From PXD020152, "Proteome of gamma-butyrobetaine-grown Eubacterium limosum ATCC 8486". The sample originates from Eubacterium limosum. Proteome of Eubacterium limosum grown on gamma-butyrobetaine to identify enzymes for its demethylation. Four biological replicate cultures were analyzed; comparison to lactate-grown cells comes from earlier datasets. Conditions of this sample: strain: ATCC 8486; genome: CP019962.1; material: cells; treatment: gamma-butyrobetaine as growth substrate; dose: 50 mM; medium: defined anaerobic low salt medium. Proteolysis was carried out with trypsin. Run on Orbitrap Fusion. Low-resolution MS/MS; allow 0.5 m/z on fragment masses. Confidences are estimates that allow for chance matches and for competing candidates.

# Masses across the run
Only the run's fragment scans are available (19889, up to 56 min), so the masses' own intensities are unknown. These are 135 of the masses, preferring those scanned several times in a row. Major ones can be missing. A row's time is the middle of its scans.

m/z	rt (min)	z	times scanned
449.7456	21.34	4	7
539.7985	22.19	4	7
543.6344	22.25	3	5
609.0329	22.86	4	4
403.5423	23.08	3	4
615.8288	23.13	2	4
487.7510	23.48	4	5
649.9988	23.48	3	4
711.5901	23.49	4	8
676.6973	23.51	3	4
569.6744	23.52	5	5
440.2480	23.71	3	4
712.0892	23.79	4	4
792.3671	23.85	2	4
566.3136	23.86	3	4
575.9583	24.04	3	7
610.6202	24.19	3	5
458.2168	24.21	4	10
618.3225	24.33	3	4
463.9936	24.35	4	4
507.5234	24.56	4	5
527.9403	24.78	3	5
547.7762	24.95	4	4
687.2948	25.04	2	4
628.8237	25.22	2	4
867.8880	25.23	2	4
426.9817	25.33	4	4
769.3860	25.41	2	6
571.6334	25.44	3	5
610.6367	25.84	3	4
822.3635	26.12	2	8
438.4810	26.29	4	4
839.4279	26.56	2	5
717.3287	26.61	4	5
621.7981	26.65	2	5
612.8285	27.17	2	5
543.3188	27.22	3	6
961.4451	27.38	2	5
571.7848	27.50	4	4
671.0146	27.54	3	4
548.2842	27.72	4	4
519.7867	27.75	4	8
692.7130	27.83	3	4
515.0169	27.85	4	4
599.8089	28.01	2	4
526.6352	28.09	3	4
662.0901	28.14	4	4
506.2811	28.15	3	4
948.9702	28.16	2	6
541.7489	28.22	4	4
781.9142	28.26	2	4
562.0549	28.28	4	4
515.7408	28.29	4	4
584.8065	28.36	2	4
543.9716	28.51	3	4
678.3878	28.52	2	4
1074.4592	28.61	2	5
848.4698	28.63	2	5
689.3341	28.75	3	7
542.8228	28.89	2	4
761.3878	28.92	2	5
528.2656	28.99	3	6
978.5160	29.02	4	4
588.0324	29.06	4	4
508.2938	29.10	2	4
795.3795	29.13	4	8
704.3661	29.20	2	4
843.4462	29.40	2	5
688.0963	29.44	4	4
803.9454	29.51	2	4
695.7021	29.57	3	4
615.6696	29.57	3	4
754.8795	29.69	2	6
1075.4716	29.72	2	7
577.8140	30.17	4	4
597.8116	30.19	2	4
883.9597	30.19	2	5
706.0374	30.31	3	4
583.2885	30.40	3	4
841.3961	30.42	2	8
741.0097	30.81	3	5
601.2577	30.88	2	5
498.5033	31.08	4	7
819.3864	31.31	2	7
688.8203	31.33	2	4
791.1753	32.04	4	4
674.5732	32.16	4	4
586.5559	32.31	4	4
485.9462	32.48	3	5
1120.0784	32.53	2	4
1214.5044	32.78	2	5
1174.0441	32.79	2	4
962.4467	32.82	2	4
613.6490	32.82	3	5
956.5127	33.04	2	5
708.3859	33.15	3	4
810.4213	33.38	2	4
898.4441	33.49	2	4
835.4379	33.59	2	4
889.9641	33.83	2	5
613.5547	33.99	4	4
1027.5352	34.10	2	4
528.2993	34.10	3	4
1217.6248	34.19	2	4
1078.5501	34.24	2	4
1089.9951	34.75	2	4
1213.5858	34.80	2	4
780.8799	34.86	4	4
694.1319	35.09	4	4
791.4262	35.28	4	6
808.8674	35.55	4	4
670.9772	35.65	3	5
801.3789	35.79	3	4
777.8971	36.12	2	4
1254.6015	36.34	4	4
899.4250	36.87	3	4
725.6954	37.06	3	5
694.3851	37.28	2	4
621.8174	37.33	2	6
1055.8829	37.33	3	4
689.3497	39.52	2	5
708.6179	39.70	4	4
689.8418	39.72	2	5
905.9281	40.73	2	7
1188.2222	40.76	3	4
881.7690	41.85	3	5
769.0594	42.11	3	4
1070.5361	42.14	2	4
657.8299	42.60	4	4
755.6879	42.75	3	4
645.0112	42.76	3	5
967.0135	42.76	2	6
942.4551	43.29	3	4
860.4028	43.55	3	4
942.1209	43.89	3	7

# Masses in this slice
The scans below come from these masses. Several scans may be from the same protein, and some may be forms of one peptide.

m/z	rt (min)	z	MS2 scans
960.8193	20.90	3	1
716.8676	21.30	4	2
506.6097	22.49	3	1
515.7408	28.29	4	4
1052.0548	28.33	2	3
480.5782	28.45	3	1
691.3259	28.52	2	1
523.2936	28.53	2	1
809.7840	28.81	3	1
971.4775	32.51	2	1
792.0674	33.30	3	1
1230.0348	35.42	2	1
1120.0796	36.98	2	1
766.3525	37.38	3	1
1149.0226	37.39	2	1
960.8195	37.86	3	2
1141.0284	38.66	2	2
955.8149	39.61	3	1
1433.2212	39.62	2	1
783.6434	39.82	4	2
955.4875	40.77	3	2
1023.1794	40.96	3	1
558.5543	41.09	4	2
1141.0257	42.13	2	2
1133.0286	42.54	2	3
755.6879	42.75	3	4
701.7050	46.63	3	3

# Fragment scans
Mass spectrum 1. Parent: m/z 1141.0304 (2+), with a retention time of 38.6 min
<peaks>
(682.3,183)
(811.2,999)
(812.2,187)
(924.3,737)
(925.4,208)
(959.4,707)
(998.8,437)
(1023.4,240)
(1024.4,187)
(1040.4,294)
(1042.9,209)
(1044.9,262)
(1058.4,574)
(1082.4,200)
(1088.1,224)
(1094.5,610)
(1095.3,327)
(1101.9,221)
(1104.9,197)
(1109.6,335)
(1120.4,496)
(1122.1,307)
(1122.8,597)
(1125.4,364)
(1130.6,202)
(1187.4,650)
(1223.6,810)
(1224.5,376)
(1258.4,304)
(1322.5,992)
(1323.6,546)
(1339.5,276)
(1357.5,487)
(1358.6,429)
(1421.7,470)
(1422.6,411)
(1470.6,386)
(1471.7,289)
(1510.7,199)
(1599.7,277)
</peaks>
Fragment matches:
y6: 811.2
y11: 1322.5
y10: 1223.6
y7: 924.3
b9: 959.4
b11: 1187.4
y9: 1094.5
b10: 1058.4
y11 isotope: 1323.6
b13: 1357.5
y12: 1421.7
b13 isotope: 1358.6
y12 isotope: 1422.6
b14: 1470.6
y10 isotope: 1224.5
b12: 1258.4
b10-H2O: 1040.4
b14 isotope: 1471.7
b15: 1599.7
b13-H2O: 1339.5
y8: 1023.4
y7 isotope: 925.4
y8 isotope: 1024.4
y6 isotope: 812.2
y5: 682.3
Candidate sequences:
- DAVADC(+57.02)DLVVEAVLEQM(+15.99)EMK - 0.50
- DAVADC(+57.02)DLVVEAVLEQMEM(+15.99)K - 0.35

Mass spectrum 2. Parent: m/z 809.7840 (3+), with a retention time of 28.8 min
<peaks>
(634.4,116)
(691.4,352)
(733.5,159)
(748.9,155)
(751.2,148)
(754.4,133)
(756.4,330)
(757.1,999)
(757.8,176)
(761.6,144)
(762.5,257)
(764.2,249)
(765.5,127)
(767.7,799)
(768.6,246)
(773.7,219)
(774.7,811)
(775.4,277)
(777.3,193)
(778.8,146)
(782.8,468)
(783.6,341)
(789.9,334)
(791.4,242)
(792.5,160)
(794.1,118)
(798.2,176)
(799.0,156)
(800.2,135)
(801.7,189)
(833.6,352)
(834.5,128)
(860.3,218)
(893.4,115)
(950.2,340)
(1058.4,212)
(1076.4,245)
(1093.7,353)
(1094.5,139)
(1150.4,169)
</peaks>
Fragment matches:
y21^2: 1093.7
y8 or b16^2: 833.6
y6: 691.4
y18^2: 950.2
y7: 762.5
y10: 1076.4
y20^2 or y10-H2O: 1058.4
b15^2: 798.2
y22^2: 1150.4
b14^2: 733.5
y5: 634.4
Candidate sequences:
- KIATDIGKTPVQVNEAAGFVVNR - 0.99

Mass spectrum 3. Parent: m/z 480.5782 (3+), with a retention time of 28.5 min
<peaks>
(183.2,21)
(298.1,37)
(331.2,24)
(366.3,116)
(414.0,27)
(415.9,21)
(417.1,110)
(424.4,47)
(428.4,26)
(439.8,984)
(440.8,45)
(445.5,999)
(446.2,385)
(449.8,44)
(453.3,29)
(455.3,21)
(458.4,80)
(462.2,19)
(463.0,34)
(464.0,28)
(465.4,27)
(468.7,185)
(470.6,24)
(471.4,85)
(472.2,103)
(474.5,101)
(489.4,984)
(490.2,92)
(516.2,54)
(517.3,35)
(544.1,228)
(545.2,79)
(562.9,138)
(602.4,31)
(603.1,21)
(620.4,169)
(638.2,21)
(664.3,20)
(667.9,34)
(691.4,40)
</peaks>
Fragment matches:
y7^2: 439.8
y8^2: 489.4
b5-H2O: 544.1
y10^2: 620.4
y9^2: 562.9
y6^2: 366.3
b5-H2O isotope: 545.2
b3-H2O: 298.1
y3: 331.2
Candidate sequences:
- EADFVFRDEIAK - 0.99

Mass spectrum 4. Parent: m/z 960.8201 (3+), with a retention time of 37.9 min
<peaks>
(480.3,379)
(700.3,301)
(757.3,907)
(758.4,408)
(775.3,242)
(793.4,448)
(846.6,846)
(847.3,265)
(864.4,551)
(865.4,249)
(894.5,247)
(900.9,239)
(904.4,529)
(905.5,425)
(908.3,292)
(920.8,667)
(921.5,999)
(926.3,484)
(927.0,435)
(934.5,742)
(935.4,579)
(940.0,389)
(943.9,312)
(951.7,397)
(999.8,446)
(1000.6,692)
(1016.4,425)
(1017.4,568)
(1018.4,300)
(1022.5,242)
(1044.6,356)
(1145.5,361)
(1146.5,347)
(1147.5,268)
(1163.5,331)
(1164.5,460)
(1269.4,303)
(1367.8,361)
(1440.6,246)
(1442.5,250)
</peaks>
Fragment matches:
y8: 864.4
y7: 793.4
b27^2: 1367.8
b21^2: 1044.6
b8-H2O: 908.3
y8-NH3: 847.3
y8 isotope: 865.4
b17^2: 894.5
y10: 1022.5
y7-H2O: 775.3
Candidate sequences:
- ILVPM(+15.99)INEGIEVYAAGTASAADIDTAMK - 0.60

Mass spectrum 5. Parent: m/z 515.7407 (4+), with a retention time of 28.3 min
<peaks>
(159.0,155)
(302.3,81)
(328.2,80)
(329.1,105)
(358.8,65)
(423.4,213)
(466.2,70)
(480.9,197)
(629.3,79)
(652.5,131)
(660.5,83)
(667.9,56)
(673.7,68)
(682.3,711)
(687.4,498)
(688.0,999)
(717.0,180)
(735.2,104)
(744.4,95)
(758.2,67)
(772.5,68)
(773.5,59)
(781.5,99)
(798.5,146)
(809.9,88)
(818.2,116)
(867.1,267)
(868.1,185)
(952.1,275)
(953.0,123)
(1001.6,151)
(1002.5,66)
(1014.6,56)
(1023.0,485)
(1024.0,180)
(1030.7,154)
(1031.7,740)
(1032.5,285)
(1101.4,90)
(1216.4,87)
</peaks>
Fragment matches: none made
Candidate sequences: no confident match

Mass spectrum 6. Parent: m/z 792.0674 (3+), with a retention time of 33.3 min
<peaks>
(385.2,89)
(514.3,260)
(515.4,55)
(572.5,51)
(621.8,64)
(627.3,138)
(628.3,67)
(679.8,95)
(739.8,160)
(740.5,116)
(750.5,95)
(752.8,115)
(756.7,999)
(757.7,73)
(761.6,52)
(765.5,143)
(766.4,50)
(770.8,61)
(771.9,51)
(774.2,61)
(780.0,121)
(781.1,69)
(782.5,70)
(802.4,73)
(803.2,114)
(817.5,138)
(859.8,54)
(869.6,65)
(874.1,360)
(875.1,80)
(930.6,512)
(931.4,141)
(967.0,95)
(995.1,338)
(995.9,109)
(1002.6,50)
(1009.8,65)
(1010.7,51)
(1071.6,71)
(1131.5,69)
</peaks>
Fragment matches:
b17^2: 930.6
b16^2: 874.1
b18^2: 995.1
y4: 514.3
y5: 627.3
b15^2: 817.5
y6: 740.5
b14^2: 752.8
y3: 385.2
b8: 802.4
y9: 1131.5
y5 isotope: 628.3
y7: 869.6
b12^2: 621.8
y4 isotope: 515.4
b11^2: 572.5
Candidate sequences:
- SHHNVGGLPEDVDFELIEPLR selected as M+1 - 0.90

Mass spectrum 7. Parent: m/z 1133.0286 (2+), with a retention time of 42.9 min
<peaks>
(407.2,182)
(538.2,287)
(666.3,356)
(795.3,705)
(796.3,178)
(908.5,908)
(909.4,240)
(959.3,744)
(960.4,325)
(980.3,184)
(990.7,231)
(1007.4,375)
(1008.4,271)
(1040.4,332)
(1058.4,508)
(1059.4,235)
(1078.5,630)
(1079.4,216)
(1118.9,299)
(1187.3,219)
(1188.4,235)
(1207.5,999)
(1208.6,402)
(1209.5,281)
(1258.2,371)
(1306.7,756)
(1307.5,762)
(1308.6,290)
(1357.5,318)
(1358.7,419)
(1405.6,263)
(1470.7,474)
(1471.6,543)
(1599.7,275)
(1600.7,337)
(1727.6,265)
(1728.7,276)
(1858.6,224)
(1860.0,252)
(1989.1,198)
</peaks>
Fragment matches:
y10: 1207.5
y7: 908.5
y11 isotope: 1307.5
y11: 1306.7
b9: 959.3
y6: 795.3
y9: 1078.5
b14 isotope: 1471.6
b10: 1058.4
b14: 1470.7
y10 isotope: 1208.6
y8: 1007.4
y5: 666.3
b15 isotope: 1600.7
y18^2 or b10-H2O: 1040.4
b9 isotope: 960.4
b13: 1357.5
y4: 538.2
b15: 1599.7
y8 isotope: 1008.4
y12: 1405.6
y7 isotope: 909.4
b10 isotope: 1059.4
y17^2: 990.7
y9 isotope: 1079.4
y3: 407.2
y6 isotope: 796.3
Candidate sequences:
- DAVADC(+57.02)DLVVEAVLEQMEMK - 0.99

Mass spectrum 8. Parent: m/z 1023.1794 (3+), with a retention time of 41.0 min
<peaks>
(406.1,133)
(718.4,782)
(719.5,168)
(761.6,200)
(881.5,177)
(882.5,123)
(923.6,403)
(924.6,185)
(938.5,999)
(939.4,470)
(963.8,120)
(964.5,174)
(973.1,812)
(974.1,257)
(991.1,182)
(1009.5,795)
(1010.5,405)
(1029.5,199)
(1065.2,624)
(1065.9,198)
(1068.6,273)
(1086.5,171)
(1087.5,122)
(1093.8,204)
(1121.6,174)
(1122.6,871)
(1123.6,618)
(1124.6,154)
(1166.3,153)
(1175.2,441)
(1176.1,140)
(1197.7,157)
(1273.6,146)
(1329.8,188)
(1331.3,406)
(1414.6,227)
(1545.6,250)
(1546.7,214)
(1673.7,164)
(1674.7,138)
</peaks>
Fragment matches: none made
Candidate sequences: no peptide assigned

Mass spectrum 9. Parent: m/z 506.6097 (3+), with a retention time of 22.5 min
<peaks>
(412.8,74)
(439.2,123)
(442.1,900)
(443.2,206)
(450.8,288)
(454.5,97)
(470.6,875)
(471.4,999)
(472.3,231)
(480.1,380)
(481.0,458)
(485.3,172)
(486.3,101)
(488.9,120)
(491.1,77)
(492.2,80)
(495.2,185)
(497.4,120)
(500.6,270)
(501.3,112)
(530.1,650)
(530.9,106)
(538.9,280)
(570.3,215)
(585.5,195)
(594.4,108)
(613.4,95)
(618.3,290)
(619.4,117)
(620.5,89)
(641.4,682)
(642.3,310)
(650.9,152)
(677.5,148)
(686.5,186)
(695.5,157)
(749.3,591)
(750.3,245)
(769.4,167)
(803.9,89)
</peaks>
Fragment matches:
b4: 442.1
b6: 641.4
y7: 749.3
b6 isotope: 642.3
y6: 618.3
b8^2: 450.8
y10^2: 538.9
prec-H2O^3: 500.6
y7 isotope: 750.3
b5: 570.3
b4 isotope: 443.2
b13^2: 686.5
y5-H2O: 485.3
b7: 769.4
b12^2: 650.9
y8^2: 439.2
y6 isotope: 619.4
b11^2: 594.4
Candidate sequences:
- GRIDQAKMDATLAK - 0.99

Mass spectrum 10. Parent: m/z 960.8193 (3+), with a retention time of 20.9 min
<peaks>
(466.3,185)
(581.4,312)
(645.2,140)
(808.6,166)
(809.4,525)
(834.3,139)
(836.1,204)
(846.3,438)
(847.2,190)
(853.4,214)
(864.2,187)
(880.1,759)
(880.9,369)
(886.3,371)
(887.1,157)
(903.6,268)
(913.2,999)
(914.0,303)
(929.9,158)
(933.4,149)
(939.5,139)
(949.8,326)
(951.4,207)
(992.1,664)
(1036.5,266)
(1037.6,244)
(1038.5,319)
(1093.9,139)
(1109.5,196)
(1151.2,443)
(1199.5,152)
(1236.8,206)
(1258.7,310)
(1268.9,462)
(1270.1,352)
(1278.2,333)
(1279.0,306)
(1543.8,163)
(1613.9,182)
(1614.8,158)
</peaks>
Fragment matches:
b18-H2O^2: 913.2
b20-H2O^2: 992.1
y7: 809.4
b17^2: 886.3
y25^2: 1278.2
y10: 1038.5
y5: 581.4
b25^2: 1258.7
b21^2: 1036.5
y9: 951.4
b16^2: 836.1
y11: 1109.5
y4: 466.3
b15: 1613.9
b15 isotope: 1614.8
b24-H2O^2: 1199.5
y9-H2O: 933.4
b22^2: 1093.9
a9: 939.5
Candidate sequences:
- ILVPMINEGIEVYAAGTASAADIDTAM(+15.99)K - 0.90

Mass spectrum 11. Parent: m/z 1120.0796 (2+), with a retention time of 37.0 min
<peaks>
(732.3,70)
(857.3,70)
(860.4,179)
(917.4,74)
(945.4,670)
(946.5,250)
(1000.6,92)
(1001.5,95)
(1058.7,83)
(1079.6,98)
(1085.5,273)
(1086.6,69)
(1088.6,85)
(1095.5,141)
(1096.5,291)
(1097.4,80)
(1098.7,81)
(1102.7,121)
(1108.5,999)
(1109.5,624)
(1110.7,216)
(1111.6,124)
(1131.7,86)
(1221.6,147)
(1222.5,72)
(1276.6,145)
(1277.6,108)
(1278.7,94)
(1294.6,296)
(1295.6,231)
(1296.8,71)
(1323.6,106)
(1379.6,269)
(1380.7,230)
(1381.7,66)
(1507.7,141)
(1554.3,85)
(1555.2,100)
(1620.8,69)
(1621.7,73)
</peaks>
Fragment matches:
y10: 1108.5
y9: 945.4
y10 isotope: 1109.5
b11: 1294.6
y13: 1379.6
y9 isotope: 946.5
b11 isotope: 1295.6
y13 isotope: 1380.7
b7: 860.4
y11: 1221.6
b11-H2O: 1276.6
y14: 1507.7
b9-NH3: 1001.5
b9-H2O: 1000.6
b8: 917.4
y15 isotope: 1621.7
y11 isotope: 1222.5
b6: 732.3
y15: 1620.8
Candidate sequences:
- NIDYLLQGTIYPDVIESGTK - 0.90

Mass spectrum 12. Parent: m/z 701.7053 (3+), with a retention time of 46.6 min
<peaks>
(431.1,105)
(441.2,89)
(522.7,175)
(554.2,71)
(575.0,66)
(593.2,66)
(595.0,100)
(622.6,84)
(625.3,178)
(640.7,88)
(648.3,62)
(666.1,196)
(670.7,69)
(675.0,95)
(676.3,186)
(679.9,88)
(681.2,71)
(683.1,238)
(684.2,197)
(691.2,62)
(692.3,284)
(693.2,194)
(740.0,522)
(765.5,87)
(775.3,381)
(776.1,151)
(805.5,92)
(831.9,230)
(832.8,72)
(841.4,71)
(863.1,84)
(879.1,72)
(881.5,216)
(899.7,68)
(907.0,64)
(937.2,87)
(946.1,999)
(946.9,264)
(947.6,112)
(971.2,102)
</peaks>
Fragment matches:
y17^2: 946.1
y13^2: 740.0
y14^2: 775.3
y15^2: 831.9
y16^2: 881.5
y6: 676.3
b6: 625.3
y7 or b15-H2O^2: 805.5
b4: 441.2
b16-H2O^2: 863.1
b5: 554.2
Candidate sequences:
- LVEVIAGYHTSQETVDTIK - 0.90

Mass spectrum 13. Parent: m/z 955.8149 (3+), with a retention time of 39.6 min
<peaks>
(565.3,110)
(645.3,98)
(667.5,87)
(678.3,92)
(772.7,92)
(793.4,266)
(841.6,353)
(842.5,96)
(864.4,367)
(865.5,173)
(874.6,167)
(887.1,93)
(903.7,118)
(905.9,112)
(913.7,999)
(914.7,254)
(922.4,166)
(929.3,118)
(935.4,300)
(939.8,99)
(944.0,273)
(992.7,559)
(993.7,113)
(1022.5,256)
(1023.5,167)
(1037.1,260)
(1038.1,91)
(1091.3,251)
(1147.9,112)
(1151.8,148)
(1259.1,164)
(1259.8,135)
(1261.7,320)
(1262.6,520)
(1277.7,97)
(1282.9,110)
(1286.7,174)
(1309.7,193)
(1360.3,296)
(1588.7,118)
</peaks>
Fragment matches:
b18-H2O^2: 913.7
b20-H2O^2: 992.7
y8: 864.4
y25-H2O^2: 1261.7
y9: 935.4
b27^2: 1360.3
y7: 793.4
b21^2: 1037.1
y10: 1022.5
b12: 1309.7
y8 isotope: 865.5
y10 isotope: 1023.5
b18^2: 922.4
b25^2: 1259.1
y5: 565.3
b17^2: 887.1
b14^2: 772.7
y6: 678.3
b6: 667.5
Candidate sequences:
- ILVPMIN(+0.98)EGIEVYAAGTASAADIDTAMK - 0.75

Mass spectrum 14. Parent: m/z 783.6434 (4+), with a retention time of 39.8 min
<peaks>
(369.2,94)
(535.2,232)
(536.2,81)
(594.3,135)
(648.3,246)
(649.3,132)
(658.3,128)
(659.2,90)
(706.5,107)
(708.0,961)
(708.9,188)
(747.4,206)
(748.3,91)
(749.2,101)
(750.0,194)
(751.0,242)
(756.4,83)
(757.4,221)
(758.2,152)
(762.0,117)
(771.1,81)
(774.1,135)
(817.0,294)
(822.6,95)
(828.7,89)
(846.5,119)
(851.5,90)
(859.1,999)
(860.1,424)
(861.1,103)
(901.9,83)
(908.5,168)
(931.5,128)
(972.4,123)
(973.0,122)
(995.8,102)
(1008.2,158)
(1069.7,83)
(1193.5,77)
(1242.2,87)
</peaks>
Fragment matches:
y15^2: 859.1
b16^2: 708.0
b18^2: 817.0
y5: 648.3
y4: 535.2
y6: 747.4
y13^2: 750.0
y16^2: 908.5
y18^2: 1008.2
y5 isotope: 649.3
b15^2: 658.3
y17^2: 972.4
y7: 846.5
y12^2: 706.5
b4: 369.2
y6 isotope: 748.3
b19-H2O^2: 851.5
b26^2: 1242.2
b20-H2O^2: 901.9
b23-H2O^2: 1069.7
y4 isotope: 536.2
Candidate sequences:
- VGVIGAGTM(+15.99)GSGIAQVFASTDGYEVVLC(+57.02)DIK selected as M+1 - 0.90

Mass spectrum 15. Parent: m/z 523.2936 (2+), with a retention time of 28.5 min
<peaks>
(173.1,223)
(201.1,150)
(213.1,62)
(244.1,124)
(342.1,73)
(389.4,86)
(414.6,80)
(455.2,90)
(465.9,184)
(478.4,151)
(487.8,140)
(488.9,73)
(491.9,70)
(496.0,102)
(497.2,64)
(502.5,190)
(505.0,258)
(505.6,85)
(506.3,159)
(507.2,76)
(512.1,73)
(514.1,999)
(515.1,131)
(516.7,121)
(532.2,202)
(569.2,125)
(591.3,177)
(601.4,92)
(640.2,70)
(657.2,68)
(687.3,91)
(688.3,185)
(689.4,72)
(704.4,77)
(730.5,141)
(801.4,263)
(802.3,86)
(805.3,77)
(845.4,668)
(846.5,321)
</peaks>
Fragment matches:
prec-H2O^2: 514.1
y7: 845.4
y7 isotope: 846.5
a2: 173.1
y4: 502.5
b2: 201.1
y6: 730.5
y5: 601.4
y3: 389.4
b6: 657.2
Candidate sequences:
- SLDEVILEK - 0.99

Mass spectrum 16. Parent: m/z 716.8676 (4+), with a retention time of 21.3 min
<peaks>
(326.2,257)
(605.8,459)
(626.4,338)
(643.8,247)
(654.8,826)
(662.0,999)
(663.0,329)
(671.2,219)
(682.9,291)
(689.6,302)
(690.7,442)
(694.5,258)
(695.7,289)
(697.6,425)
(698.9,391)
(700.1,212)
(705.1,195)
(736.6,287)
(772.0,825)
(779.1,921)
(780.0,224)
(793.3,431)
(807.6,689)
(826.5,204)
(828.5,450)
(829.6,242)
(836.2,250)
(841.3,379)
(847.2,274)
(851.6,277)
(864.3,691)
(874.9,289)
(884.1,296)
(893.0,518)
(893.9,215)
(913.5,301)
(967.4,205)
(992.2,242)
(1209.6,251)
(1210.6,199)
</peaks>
Fragment matches:
y14^2: 662.0
y16^2: 779.1
b14^2: 772.0
y8: 864.3
b15^2: 807.6
y18^2: 893.0
y17^2: 828.5
y7: 793.3
y15^2: 697.6
y13^2: 626.4
y18-H2O^2: 884.1
b13^2: 736.6
b3: 326.2
b11: 1209.6
b16^2: 836.2
b20-H2O^2: 992.2
b9: 967.4
b11 isotope: 1210.6
Candidate sequences:
- ILVPMINEGIEVYAAGTASAADIDTAMK - 0.90

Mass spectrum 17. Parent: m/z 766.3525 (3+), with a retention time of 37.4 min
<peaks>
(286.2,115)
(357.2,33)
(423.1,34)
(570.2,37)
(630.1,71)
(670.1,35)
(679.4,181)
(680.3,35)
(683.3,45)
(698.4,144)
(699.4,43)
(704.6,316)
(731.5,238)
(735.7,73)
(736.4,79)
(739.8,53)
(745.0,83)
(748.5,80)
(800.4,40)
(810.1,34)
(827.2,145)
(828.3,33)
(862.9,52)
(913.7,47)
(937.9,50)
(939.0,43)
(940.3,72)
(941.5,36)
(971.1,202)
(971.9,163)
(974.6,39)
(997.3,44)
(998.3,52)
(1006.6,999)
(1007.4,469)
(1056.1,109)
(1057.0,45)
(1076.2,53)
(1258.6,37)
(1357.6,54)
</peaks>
Compared with scan 7, the neutral mass is about 31.99 Da heavier. Recurring here: that scan's b13. Moved by the same mass, divided by the ion's charge: that scan's y4 to 570.2, y5 to 698.4, y6 to 827.2, y7 to 940.3, y17^2 to 1006.6.
Fragment matches:
y17^2: 1006.6
y16^2: 971.1
b13^2: 679.4
y6: 827.2
y5: 698.4
b3: 286.2
y18^2: 1056.1
b14^2: 735.7
y7: 940.3
b12^2: 630.1
b13: 1357.6
b19^2: 1076.2
b17^2: 937.9
y15^2: 913.7
y5 isotope: 699.4
b15^2: 800.4
b12: 1258.6
y4: 570.2
y7 isotope: 941.5
y3: 423.1
b4: 357.2
y6 isotope: 828.3
Candidate sequences:
- DAVADC(+57.02)DLVVEAVLEQM(+15.99)EM(+15.99)K - 0.99

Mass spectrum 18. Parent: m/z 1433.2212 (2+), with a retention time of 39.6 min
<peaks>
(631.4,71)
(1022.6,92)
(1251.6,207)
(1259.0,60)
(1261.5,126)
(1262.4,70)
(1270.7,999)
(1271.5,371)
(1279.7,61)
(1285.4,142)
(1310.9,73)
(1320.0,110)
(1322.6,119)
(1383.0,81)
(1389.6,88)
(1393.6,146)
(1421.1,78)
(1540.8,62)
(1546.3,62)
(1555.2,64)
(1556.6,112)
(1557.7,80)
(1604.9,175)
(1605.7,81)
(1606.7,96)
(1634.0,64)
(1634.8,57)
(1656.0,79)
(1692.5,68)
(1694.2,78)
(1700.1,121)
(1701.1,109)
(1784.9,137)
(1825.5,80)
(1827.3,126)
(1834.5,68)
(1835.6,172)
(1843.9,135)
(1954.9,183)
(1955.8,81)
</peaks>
Fragment matches:
y25^2: 1270.7
y13: 1251.6
y20: 1954.9
y15: 1393.6
y18: 1784.9
b18: 1843.9
y25-H2O^2: 1261.5
y14: 1322.6
y16: 1556.6
y26^2: 1320.0
y10: 1022.6
y20 isotope: 1955.8
y16 isotope: 1557.7
y17: 1656.0
Candidate sequences:
- ILVPMIN(+0.98)EGIEVYAAGTASAADIDTAMK - 0.80

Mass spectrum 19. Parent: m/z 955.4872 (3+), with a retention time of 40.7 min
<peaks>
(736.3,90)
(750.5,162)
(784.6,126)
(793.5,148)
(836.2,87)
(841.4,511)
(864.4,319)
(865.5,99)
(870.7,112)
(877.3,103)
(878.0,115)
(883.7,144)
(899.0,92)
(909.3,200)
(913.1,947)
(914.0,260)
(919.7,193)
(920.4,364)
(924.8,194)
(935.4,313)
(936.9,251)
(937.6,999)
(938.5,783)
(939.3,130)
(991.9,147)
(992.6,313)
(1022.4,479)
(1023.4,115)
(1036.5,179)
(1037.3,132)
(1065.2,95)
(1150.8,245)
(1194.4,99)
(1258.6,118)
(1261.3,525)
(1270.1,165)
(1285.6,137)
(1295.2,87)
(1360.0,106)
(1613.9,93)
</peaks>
The same neutral mass as scan 16, at another charge, but 19 min later. Shared peaks include that scan's b16^2, y7 and y8.
Fragment matches:
b18-H2O^2: 913.1
y10: 1022.4
y8: 864.4
y9: 935.4
b23^2: 1150.8
b21^2: 1036.5
y25^2: 1270.1
y7: 793.5
b25^2: 1258.6
y10 isotope: 1023.4
b27^2: 1360.0
y12: 1194.4
y8 isotope: 865.5
b15: 1613.9
b16^2: 836.2
Candidate sequences:
- ILVPMINEGIEVYAAGTASAADIDTAMK - 0.90

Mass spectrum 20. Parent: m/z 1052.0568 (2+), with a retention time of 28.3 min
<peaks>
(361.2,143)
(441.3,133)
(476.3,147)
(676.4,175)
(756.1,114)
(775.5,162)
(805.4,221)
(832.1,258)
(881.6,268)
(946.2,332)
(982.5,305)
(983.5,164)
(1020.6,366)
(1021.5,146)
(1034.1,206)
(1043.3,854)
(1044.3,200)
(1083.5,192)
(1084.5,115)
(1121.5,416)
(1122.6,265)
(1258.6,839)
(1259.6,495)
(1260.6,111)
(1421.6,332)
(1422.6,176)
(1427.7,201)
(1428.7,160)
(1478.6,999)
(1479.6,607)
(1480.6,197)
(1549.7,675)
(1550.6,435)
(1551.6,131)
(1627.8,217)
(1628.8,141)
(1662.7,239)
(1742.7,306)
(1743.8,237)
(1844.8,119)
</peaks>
The same neutral mass as scan 12, at another charge, but 18 min earlier. Shared peaks include that scan's b4, y6, y14^2, y15^2, y16^2 and y17^2.
Fragment matches:
y13: 1478.6
prec-H2O^2: 1043.3
y11: 1258.6
y14: 1549.7
y13 isotope: 1479.6
y11 isotope: 1259.6
y14 isotope: 1550.6
y10: 1121.5
y9: 1020.6
y12: 1421.6
y17^2: 946.2
b16: 1742.7
b9: 982.5
y16^2: 881.6
y10 isotope: 1122.6
y15^2: 832.1
y15: 1662.7
b16 isotope: 1743.8
y7: 805.4
b15: 1627.8
b13: 1427.7
b10: 1083.5
y12 isotope: 1422.6
y6: 676.4
b9 isotope: 983.5
y14^2: 775.5
b13 isotope: 1428.7
y4: 476.3
y9 isotope: 1021.5
y3: 361.2
b15 isotope: 1628.8
b4: 441.3
b10 isotope: 1084.5
Candidate sequences:
- LVEVIAGYHTSQETVDTIK - 0.99

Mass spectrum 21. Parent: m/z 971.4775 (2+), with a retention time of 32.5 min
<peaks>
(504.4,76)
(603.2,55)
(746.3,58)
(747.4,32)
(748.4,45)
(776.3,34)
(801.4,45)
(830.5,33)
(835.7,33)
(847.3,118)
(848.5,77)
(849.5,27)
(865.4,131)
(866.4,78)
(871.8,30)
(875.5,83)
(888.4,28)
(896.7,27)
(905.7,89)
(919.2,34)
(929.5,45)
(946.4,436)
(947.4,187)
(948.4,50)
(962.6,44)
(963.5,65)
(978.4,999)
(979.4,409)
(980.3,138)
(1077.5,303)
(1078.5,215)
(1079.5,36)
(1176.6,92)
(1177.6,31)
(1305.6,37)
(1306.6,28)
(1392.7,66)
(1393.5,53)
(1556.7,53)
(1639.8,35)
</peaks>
Fragment matches:
y8: 978.4
b9-H2O: 946.4
y8 isotope: 979.4
y9: 1077.5
y9 isotope: 1078.5
b9-H2O isotope: 947.4
b8: 865.4
b8-H2O: 847.3
y10: 1176.6
b8 isotope: 866.4
b8-H2O isotope: 848.5
y4: 504.4
y12: 1392.7
y5: 603.2
y12 isotope: 1393.5
b7-H2O: 748.4
prec-H2O^2: 962.6
y11: 1305.6
y10 isotope: 1177.6
y11 isotope: 1306.6
Candidate sequences:
- EASVYSEVVPYDVSIER - 0.99

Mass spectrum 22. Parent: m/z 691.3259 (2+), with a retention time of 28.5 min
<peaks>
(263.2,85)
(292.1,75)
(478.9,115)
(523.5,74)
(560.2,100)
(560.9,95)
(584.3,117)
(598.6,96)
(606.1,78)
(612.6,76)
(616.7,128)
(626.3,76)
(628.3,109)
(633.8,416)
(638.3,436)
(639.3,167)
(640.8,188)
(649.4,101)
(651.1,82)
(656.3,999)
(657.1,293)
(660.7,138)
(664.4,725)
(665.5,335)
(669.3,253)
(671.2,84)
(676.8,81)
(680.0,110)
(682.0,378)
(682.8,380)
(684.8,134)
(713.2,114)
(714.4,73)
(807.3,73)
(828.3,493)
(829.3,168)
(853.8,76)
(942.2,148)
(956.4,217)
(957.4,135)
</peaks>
Fragment matches:
y6: 828.3
y9^2: 633.8
prec-H2O^2: 682.0
b5: 669.3
y7: 956.4
y6 isotope: 829.3
y7 isotope: 957.4
y4: 584.3
y7^2: 478.9
y5: 713.2
y8^2: 560.2
Candidate sequences:
- DFYKDEYFVR - 0.99

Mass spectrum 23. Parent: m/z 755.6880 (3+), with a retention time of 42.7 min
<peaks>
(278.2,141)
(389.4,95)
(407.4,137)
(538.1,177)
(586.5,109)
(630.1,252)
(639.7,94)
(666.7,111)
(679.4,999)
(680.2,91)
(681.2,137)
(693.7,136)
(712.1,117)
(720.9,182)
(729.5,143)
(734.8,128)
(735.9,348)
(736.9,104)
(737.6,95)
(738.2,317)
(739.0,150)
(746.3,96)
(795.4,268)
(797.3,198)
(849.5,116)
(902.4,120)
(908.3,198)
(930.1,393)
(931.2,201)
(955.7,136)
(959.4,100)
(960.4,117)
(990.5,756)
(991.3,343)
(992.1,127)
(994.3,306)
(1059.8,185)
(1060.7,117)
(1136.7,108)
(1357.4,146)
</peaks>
Same neutral mass as scan 7, at another charge and at about the same time. Shared peaks include scan 7's b9, y3, y4, y6, y7 and y17^2.
Fragment matches:
b13^2: 679.4
y17^2: 990.5
b17^2: 930.1
b14^2: 735.9
b18^2: 994.3
y6: 795.4
b12^2: 630.1
y7: 908.3
b19^2: 1059.8
y4: 538.1
y2: 278.2
y3: 407.4
b9: 959.4
Candidate sequences:
- DAVADC(+57.02)DLVVEAVLEQMEMK - 0.90

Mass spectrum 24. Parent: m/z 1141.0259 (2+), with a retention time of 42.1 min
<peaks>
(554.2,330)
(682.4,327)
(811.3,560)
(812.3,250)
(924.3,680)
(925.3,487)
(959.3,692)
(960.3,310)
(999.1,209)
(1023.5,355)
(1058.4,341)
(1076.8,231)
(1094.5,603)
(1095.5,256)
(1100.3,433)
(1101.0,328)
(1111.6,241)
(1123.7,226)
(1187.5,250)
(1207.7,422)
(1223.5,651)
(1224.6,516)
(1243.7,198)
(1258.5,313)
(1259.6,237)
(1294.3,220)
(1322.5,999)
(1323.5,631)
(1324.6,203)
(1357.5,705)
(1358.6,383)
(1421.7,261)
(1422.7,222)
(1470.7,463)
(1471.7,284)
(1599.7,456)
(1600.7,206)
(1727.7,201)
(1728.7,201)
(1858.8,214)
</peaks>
Against scan 17, the neutral mass is about 16.00 Da lighter. Recurring here: scan 17's b12 and b13. Shifted by that mass: scan 17's y4 to 554.2, y5 to 682.4, y6 to 811.3, y7 to 924.3.
Fragment matches:
y11: 1322.5
b13: 1357.5
b9: 959.3
y7: 924.3
y10: 1223.5
y11 isotope: 1323.5
y9: 1094.5
y6: 811.3
y10 isotope: 1224.6
y7 isotope: 925.3
b14: 1470.7
b15: 1599.7
b13 isotope: 1358.6
y8: 1023.5
b10: 1058.4
y4: 554.2
y5: 682.4
b12: 1258.5
b9 isotope: 960.3
b14 isotope: 1471.7
y12: 1421.7
y9 isotope: 1095.5
b11: 1187.5
y6 isotope: 812.3
b12 isotope: 1259.6
y12 isotope: 1422.7
b17: 1858.8
b15 isotope: 1600.7
b16 isotope: 1728.7
b16: 1727.7
Candidate sequences:
- DAVADC(+57.02)DLVVEAVLEQMEM(+15.99)K - 0.75
- DAVADC(+57.02)DLVVEAVLEQM(+15.99)EMK - 0.25

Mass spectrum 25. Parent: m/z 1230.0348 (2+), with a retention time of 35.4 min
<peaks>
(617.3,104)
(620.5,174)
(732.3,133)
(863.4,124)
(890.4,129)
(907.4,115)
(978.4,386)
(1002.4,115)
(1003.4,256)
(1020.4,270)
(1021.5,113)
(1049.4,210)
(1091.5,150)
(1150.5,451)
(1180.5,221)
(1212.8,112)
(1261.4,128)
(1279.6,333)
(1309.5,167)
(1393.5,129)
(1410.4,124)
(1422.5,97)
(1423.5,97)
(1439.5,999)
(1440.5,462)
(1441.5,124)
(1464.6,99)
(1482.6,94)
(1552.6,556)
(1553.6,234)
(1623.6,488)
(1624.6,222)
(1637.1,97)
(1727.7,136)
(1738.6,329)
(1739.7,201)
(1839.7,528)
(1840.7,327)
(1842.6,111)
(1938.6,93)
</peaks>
Fragment matches:
y12: 1439.5
y13: 1552.6
y16: 1839.7
y14: 1623.6
y12 isotope: 1440.5
y10: 1150.5
y8: 978.4
y11: 1279.6
y15: 1738.6
y16 isotope: 1840.7
b9: 1020.4
b9-NH3: 1003.4
y13 isotope: 1553.6
y14 isotope: 1624.6
b10: 1180.5
y9: 1049.4
y15 isotope: 1739.7
b11: 1309.5
y19^2: 1091.5
b15: 1727.7
y6: 732.3
b12-NH3: 1393.5
y11-H2O: 1261.4
y7: 863.4
b12: 1410.4
b8: 907.4
b9-H2O: 1002.4
b9 isotope: 1021.5
b16: 1842.6
y5: 617.3
b13-NH3: 1464.6
y12-NH3: 1422.5
y12-NH3 isotope: 1423.5
Candidate sequences:
- NYENVTDALC(+57.02)ETADMDELVEK - 0.99

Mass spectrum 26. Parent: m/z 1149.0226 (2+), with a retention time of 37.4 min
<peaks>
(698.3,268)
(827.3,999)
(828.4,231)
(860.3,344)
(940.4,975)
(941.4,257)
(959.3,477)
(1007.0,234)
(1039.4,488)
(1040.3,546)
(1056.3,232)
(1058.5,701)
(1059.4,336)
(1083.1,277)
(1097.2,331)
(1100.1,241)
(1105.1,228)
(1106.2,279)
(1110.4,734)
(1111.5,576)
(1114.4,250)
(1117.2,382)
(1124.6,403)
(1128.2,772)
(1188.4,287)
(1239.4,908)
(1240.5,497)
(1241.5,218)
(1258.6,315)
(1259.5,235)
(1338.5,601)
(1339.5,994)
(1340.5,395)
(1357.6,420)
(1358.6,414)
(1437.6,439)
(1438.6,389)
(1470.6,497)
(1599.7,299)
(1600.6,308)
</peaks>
Same neutral mass as scan 17, at another charge and at about the same time. Shared peaks include that scan's b13, y5, y6, y7 and y18^2.
Fragment matches:
y6: 827.3
b13-H2O: 1339.5
y7: 940.4
y10: 1239.4
y9: 1110.4
b10: 1058.5
y11: 1338.5
y9 isotope: 1111.5
b14: 1470.6
y10 isotope: 1240.5
y8: 1039.4
b9: 959.3
y12: 1437.6
b13: 1357.6
b13 isotope: 1358.6
b13-H2O isotope: 1340.5
y12 isotope: 1438.6
b8: 860.3
b10 isotope: 1059.4
b15 isotope: 1600.6
b15: 1599.7
y5: 698.3
y18^2: 1056.3
y6 isotope: 828.4
Candidate sequences:
- DAVADC(+57.02)DLVVEAVLEQM(+15.99)EM(+15.99)K - 0.90

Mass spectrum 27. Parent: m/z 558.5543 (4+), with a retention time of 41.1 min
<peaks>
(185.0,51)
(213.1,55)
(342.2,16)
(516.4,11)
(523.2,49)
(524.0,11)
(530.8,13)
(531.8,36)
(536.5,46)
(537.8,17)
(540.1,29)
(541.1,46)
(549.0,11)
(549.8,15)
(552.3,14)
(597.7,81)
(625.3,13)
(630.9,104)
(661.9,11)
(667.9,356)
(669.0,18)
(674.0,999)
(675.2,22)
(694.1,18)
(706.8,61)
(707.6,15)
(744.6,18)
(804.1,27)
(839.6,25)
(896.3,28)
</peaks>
Against scan 12, this peptide measures about 128.09 Da heavier. Moved by the same mass, divided by the ion's charge: scan 12's y13^2 to 804.1 (y14^2 here), y14^2 to 839.6 (y15^2 here), y15^2 to 896.3 (y16^2 here).
Fragment matches:
y18^3: 674.0
y18-H2O^3: 667.9
y17^3: 630.9
y16^3: 597.7
y19^3: 706.8
b2: 213.1
a2: 185.0
y16^2: 896.3
y14^2: 804.1
y15^2: 839.6
Candidate sequences:
- LVEVIAGYHTSQETVDTIKK - 0.90

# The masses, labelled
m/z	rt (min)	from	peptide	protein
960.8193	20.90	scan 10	ILVPMINEGIEVYAAGTASAADIDTAM(+15.99)K	3-hydroxybutyryl-CoA dehydrogenase (A0AAC9QR95)
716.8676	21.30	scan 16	ILVPMINEGIEVYAAGTASAADIDTAMK	3-hydroxybutyryl-CoA dehydrogenase (A0AAC9QR95)
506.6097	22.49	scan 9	GRIDQAKMDATLAK	3-hydroxybutyryl-CoA dehydrogenase (A0AAC9QR95)
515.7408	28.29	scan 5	unlabelled	-
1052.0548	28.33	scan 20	LVEVIAGYHTSQETVDTIK	3-hydroxybutyryl-CoA dehydrogenase (A0AAC9QR95)
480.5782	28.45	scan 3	EADFVFRDEIAK	guaA
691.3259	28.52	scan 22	DFYKDEYFVR	argC
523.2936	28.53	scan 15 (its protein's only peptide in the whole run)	SLDEVILEK	TIGR03936 family radical SAM-associated protein (A0ABT5UNL4) (rests on one peptide)
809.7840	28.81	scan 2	KIATDIGKTPVQVNEAAGFVVNR	3-hydroxybutyryl-CoA dehydrogenase (A0AAC9QR95)
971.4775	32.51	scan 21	EASVYSEVVPYDVSIER	guaA
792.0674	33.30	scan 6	SHHNVGGLPEDVDFELIEPLR selected as M+1	guaA
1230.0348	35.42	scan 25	NYENVTDALC(+57.02)ETADMDELVEK	argC
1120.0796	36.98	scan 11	NIDYLLQGTIYPDVIESGTK	guaA
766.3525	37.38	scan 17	DAVADC(+57.02)DLVVEAVLEQM(+15.99)EM(+15.99)K	3-hydroxybutyryl-CoA dehydrogenase (A0AAC9QR95)
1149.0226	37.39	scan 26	DAVADC(+57.02)DLVVEAVLEQM(+15.99)EM(+15.99)K	3-hydroxybutyryl-CoA dehydrogenase (A0AAC9QR95)
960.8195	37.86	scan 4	ILVPM(+15.99)INEGIEVYAAGTASAADIDTAMK (uncertain)	3-hydroxybutyryl-CoA dehydrogenase (A0AAC9QR95), if the peptide is right
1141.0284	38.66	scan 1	DAVADC(+57.02)DLVVEAVLEQM(+15.99)EMK (site uncertain)	3-hydroxybutyryl-CoA dehydrogenase (A0AAC9QR95)
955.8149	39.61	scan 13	ILVPMIN(+0.98)EGIEVYAAGTASAADIDTAMK (uncertain)	3-hydroxybutyryl-CoA dehydrogenase (A0AAC9QR95), if the peptide is right
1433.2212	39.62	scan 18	ILVPMIN(+0.98)EGIEVYAAGTASAADIDTAMK (uncertain)	3-hydroxybutyryl-CoA dehydrogenase (A0AAC9QR95), if the peptide is right
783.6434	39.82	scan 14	VGVIGAGTM(+15.99)GSGIAQVFASTDGYEVVLC(+57.02)DIK selected as M+1	3-hydroxybutyryl-CoA dehydrogenase (A0AAC9QR95)
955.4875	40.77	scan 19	ILVPMINEGIEVYAAGTASAADIDTAMK	3-hydroxybutyryl-CoA dehydrogenase (A0AAC9QR95)
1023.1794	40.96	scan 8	unlabelled	-
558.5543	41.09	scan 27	LVEVIAGYHTSQETVDTIKK	3-hydroxybutyryl-CoA dehydrogenase (A0AAC9QR95)
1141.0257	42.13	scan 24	DAVADC(+57.02)DLVVEAVLEQMEM(+15.99)K (site uncertain)	3-hydroxybutyryl-CoA dehydrogenase (A0AAC9QR95)
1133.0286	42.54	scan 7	DAVADC(+57.02)DLVVEAVLEQMEMK	3-hydroxybutyryl-CoA dehydrogenase (A0AAC9QR95)
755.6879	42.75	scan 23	DAVADC(+57.02)DLVVEAVLEQMEMK	3-hydroxybutyryl-CoA dehydrogenase (A0AAC9QR95)
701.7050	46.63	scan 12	LVEVIAGYHTSQETVDTIK	3-hydroxybutyryl-CoA dehydrogenase (A0AAC9QR95)

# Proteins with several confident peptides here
- Scans 1, 2, 7, 9, 10, 12, 14, 16, 17, 19, 20, 23, 24, 26 and 27: 7 peptides of 3-hydroxybutyryl-CoA dehydrogenase (B2M23_01185, A0AAC9QR95). These scans cover residues 3-33, 55-68, 75-94 and 145-214 of its 279 residues. Scans 4, 13 and 18 may belong here too.
- Scans 3, 6, 11 and 21: 4 peptides of GMP synthase [glutamine-hydrolyzing] (guaA, A0AAC9QVD6). These scans cover residues 26-42, 318-337, 344-364 and 413-424 of its 512 residues.
- Scans 22 and 25: 2 peptides of N-acetyl-gamma-glutamyl-phosphate reductase (argC, A0AAC9W4J3). These scans cover residues 48-68 and 265-274 of its 346 residues.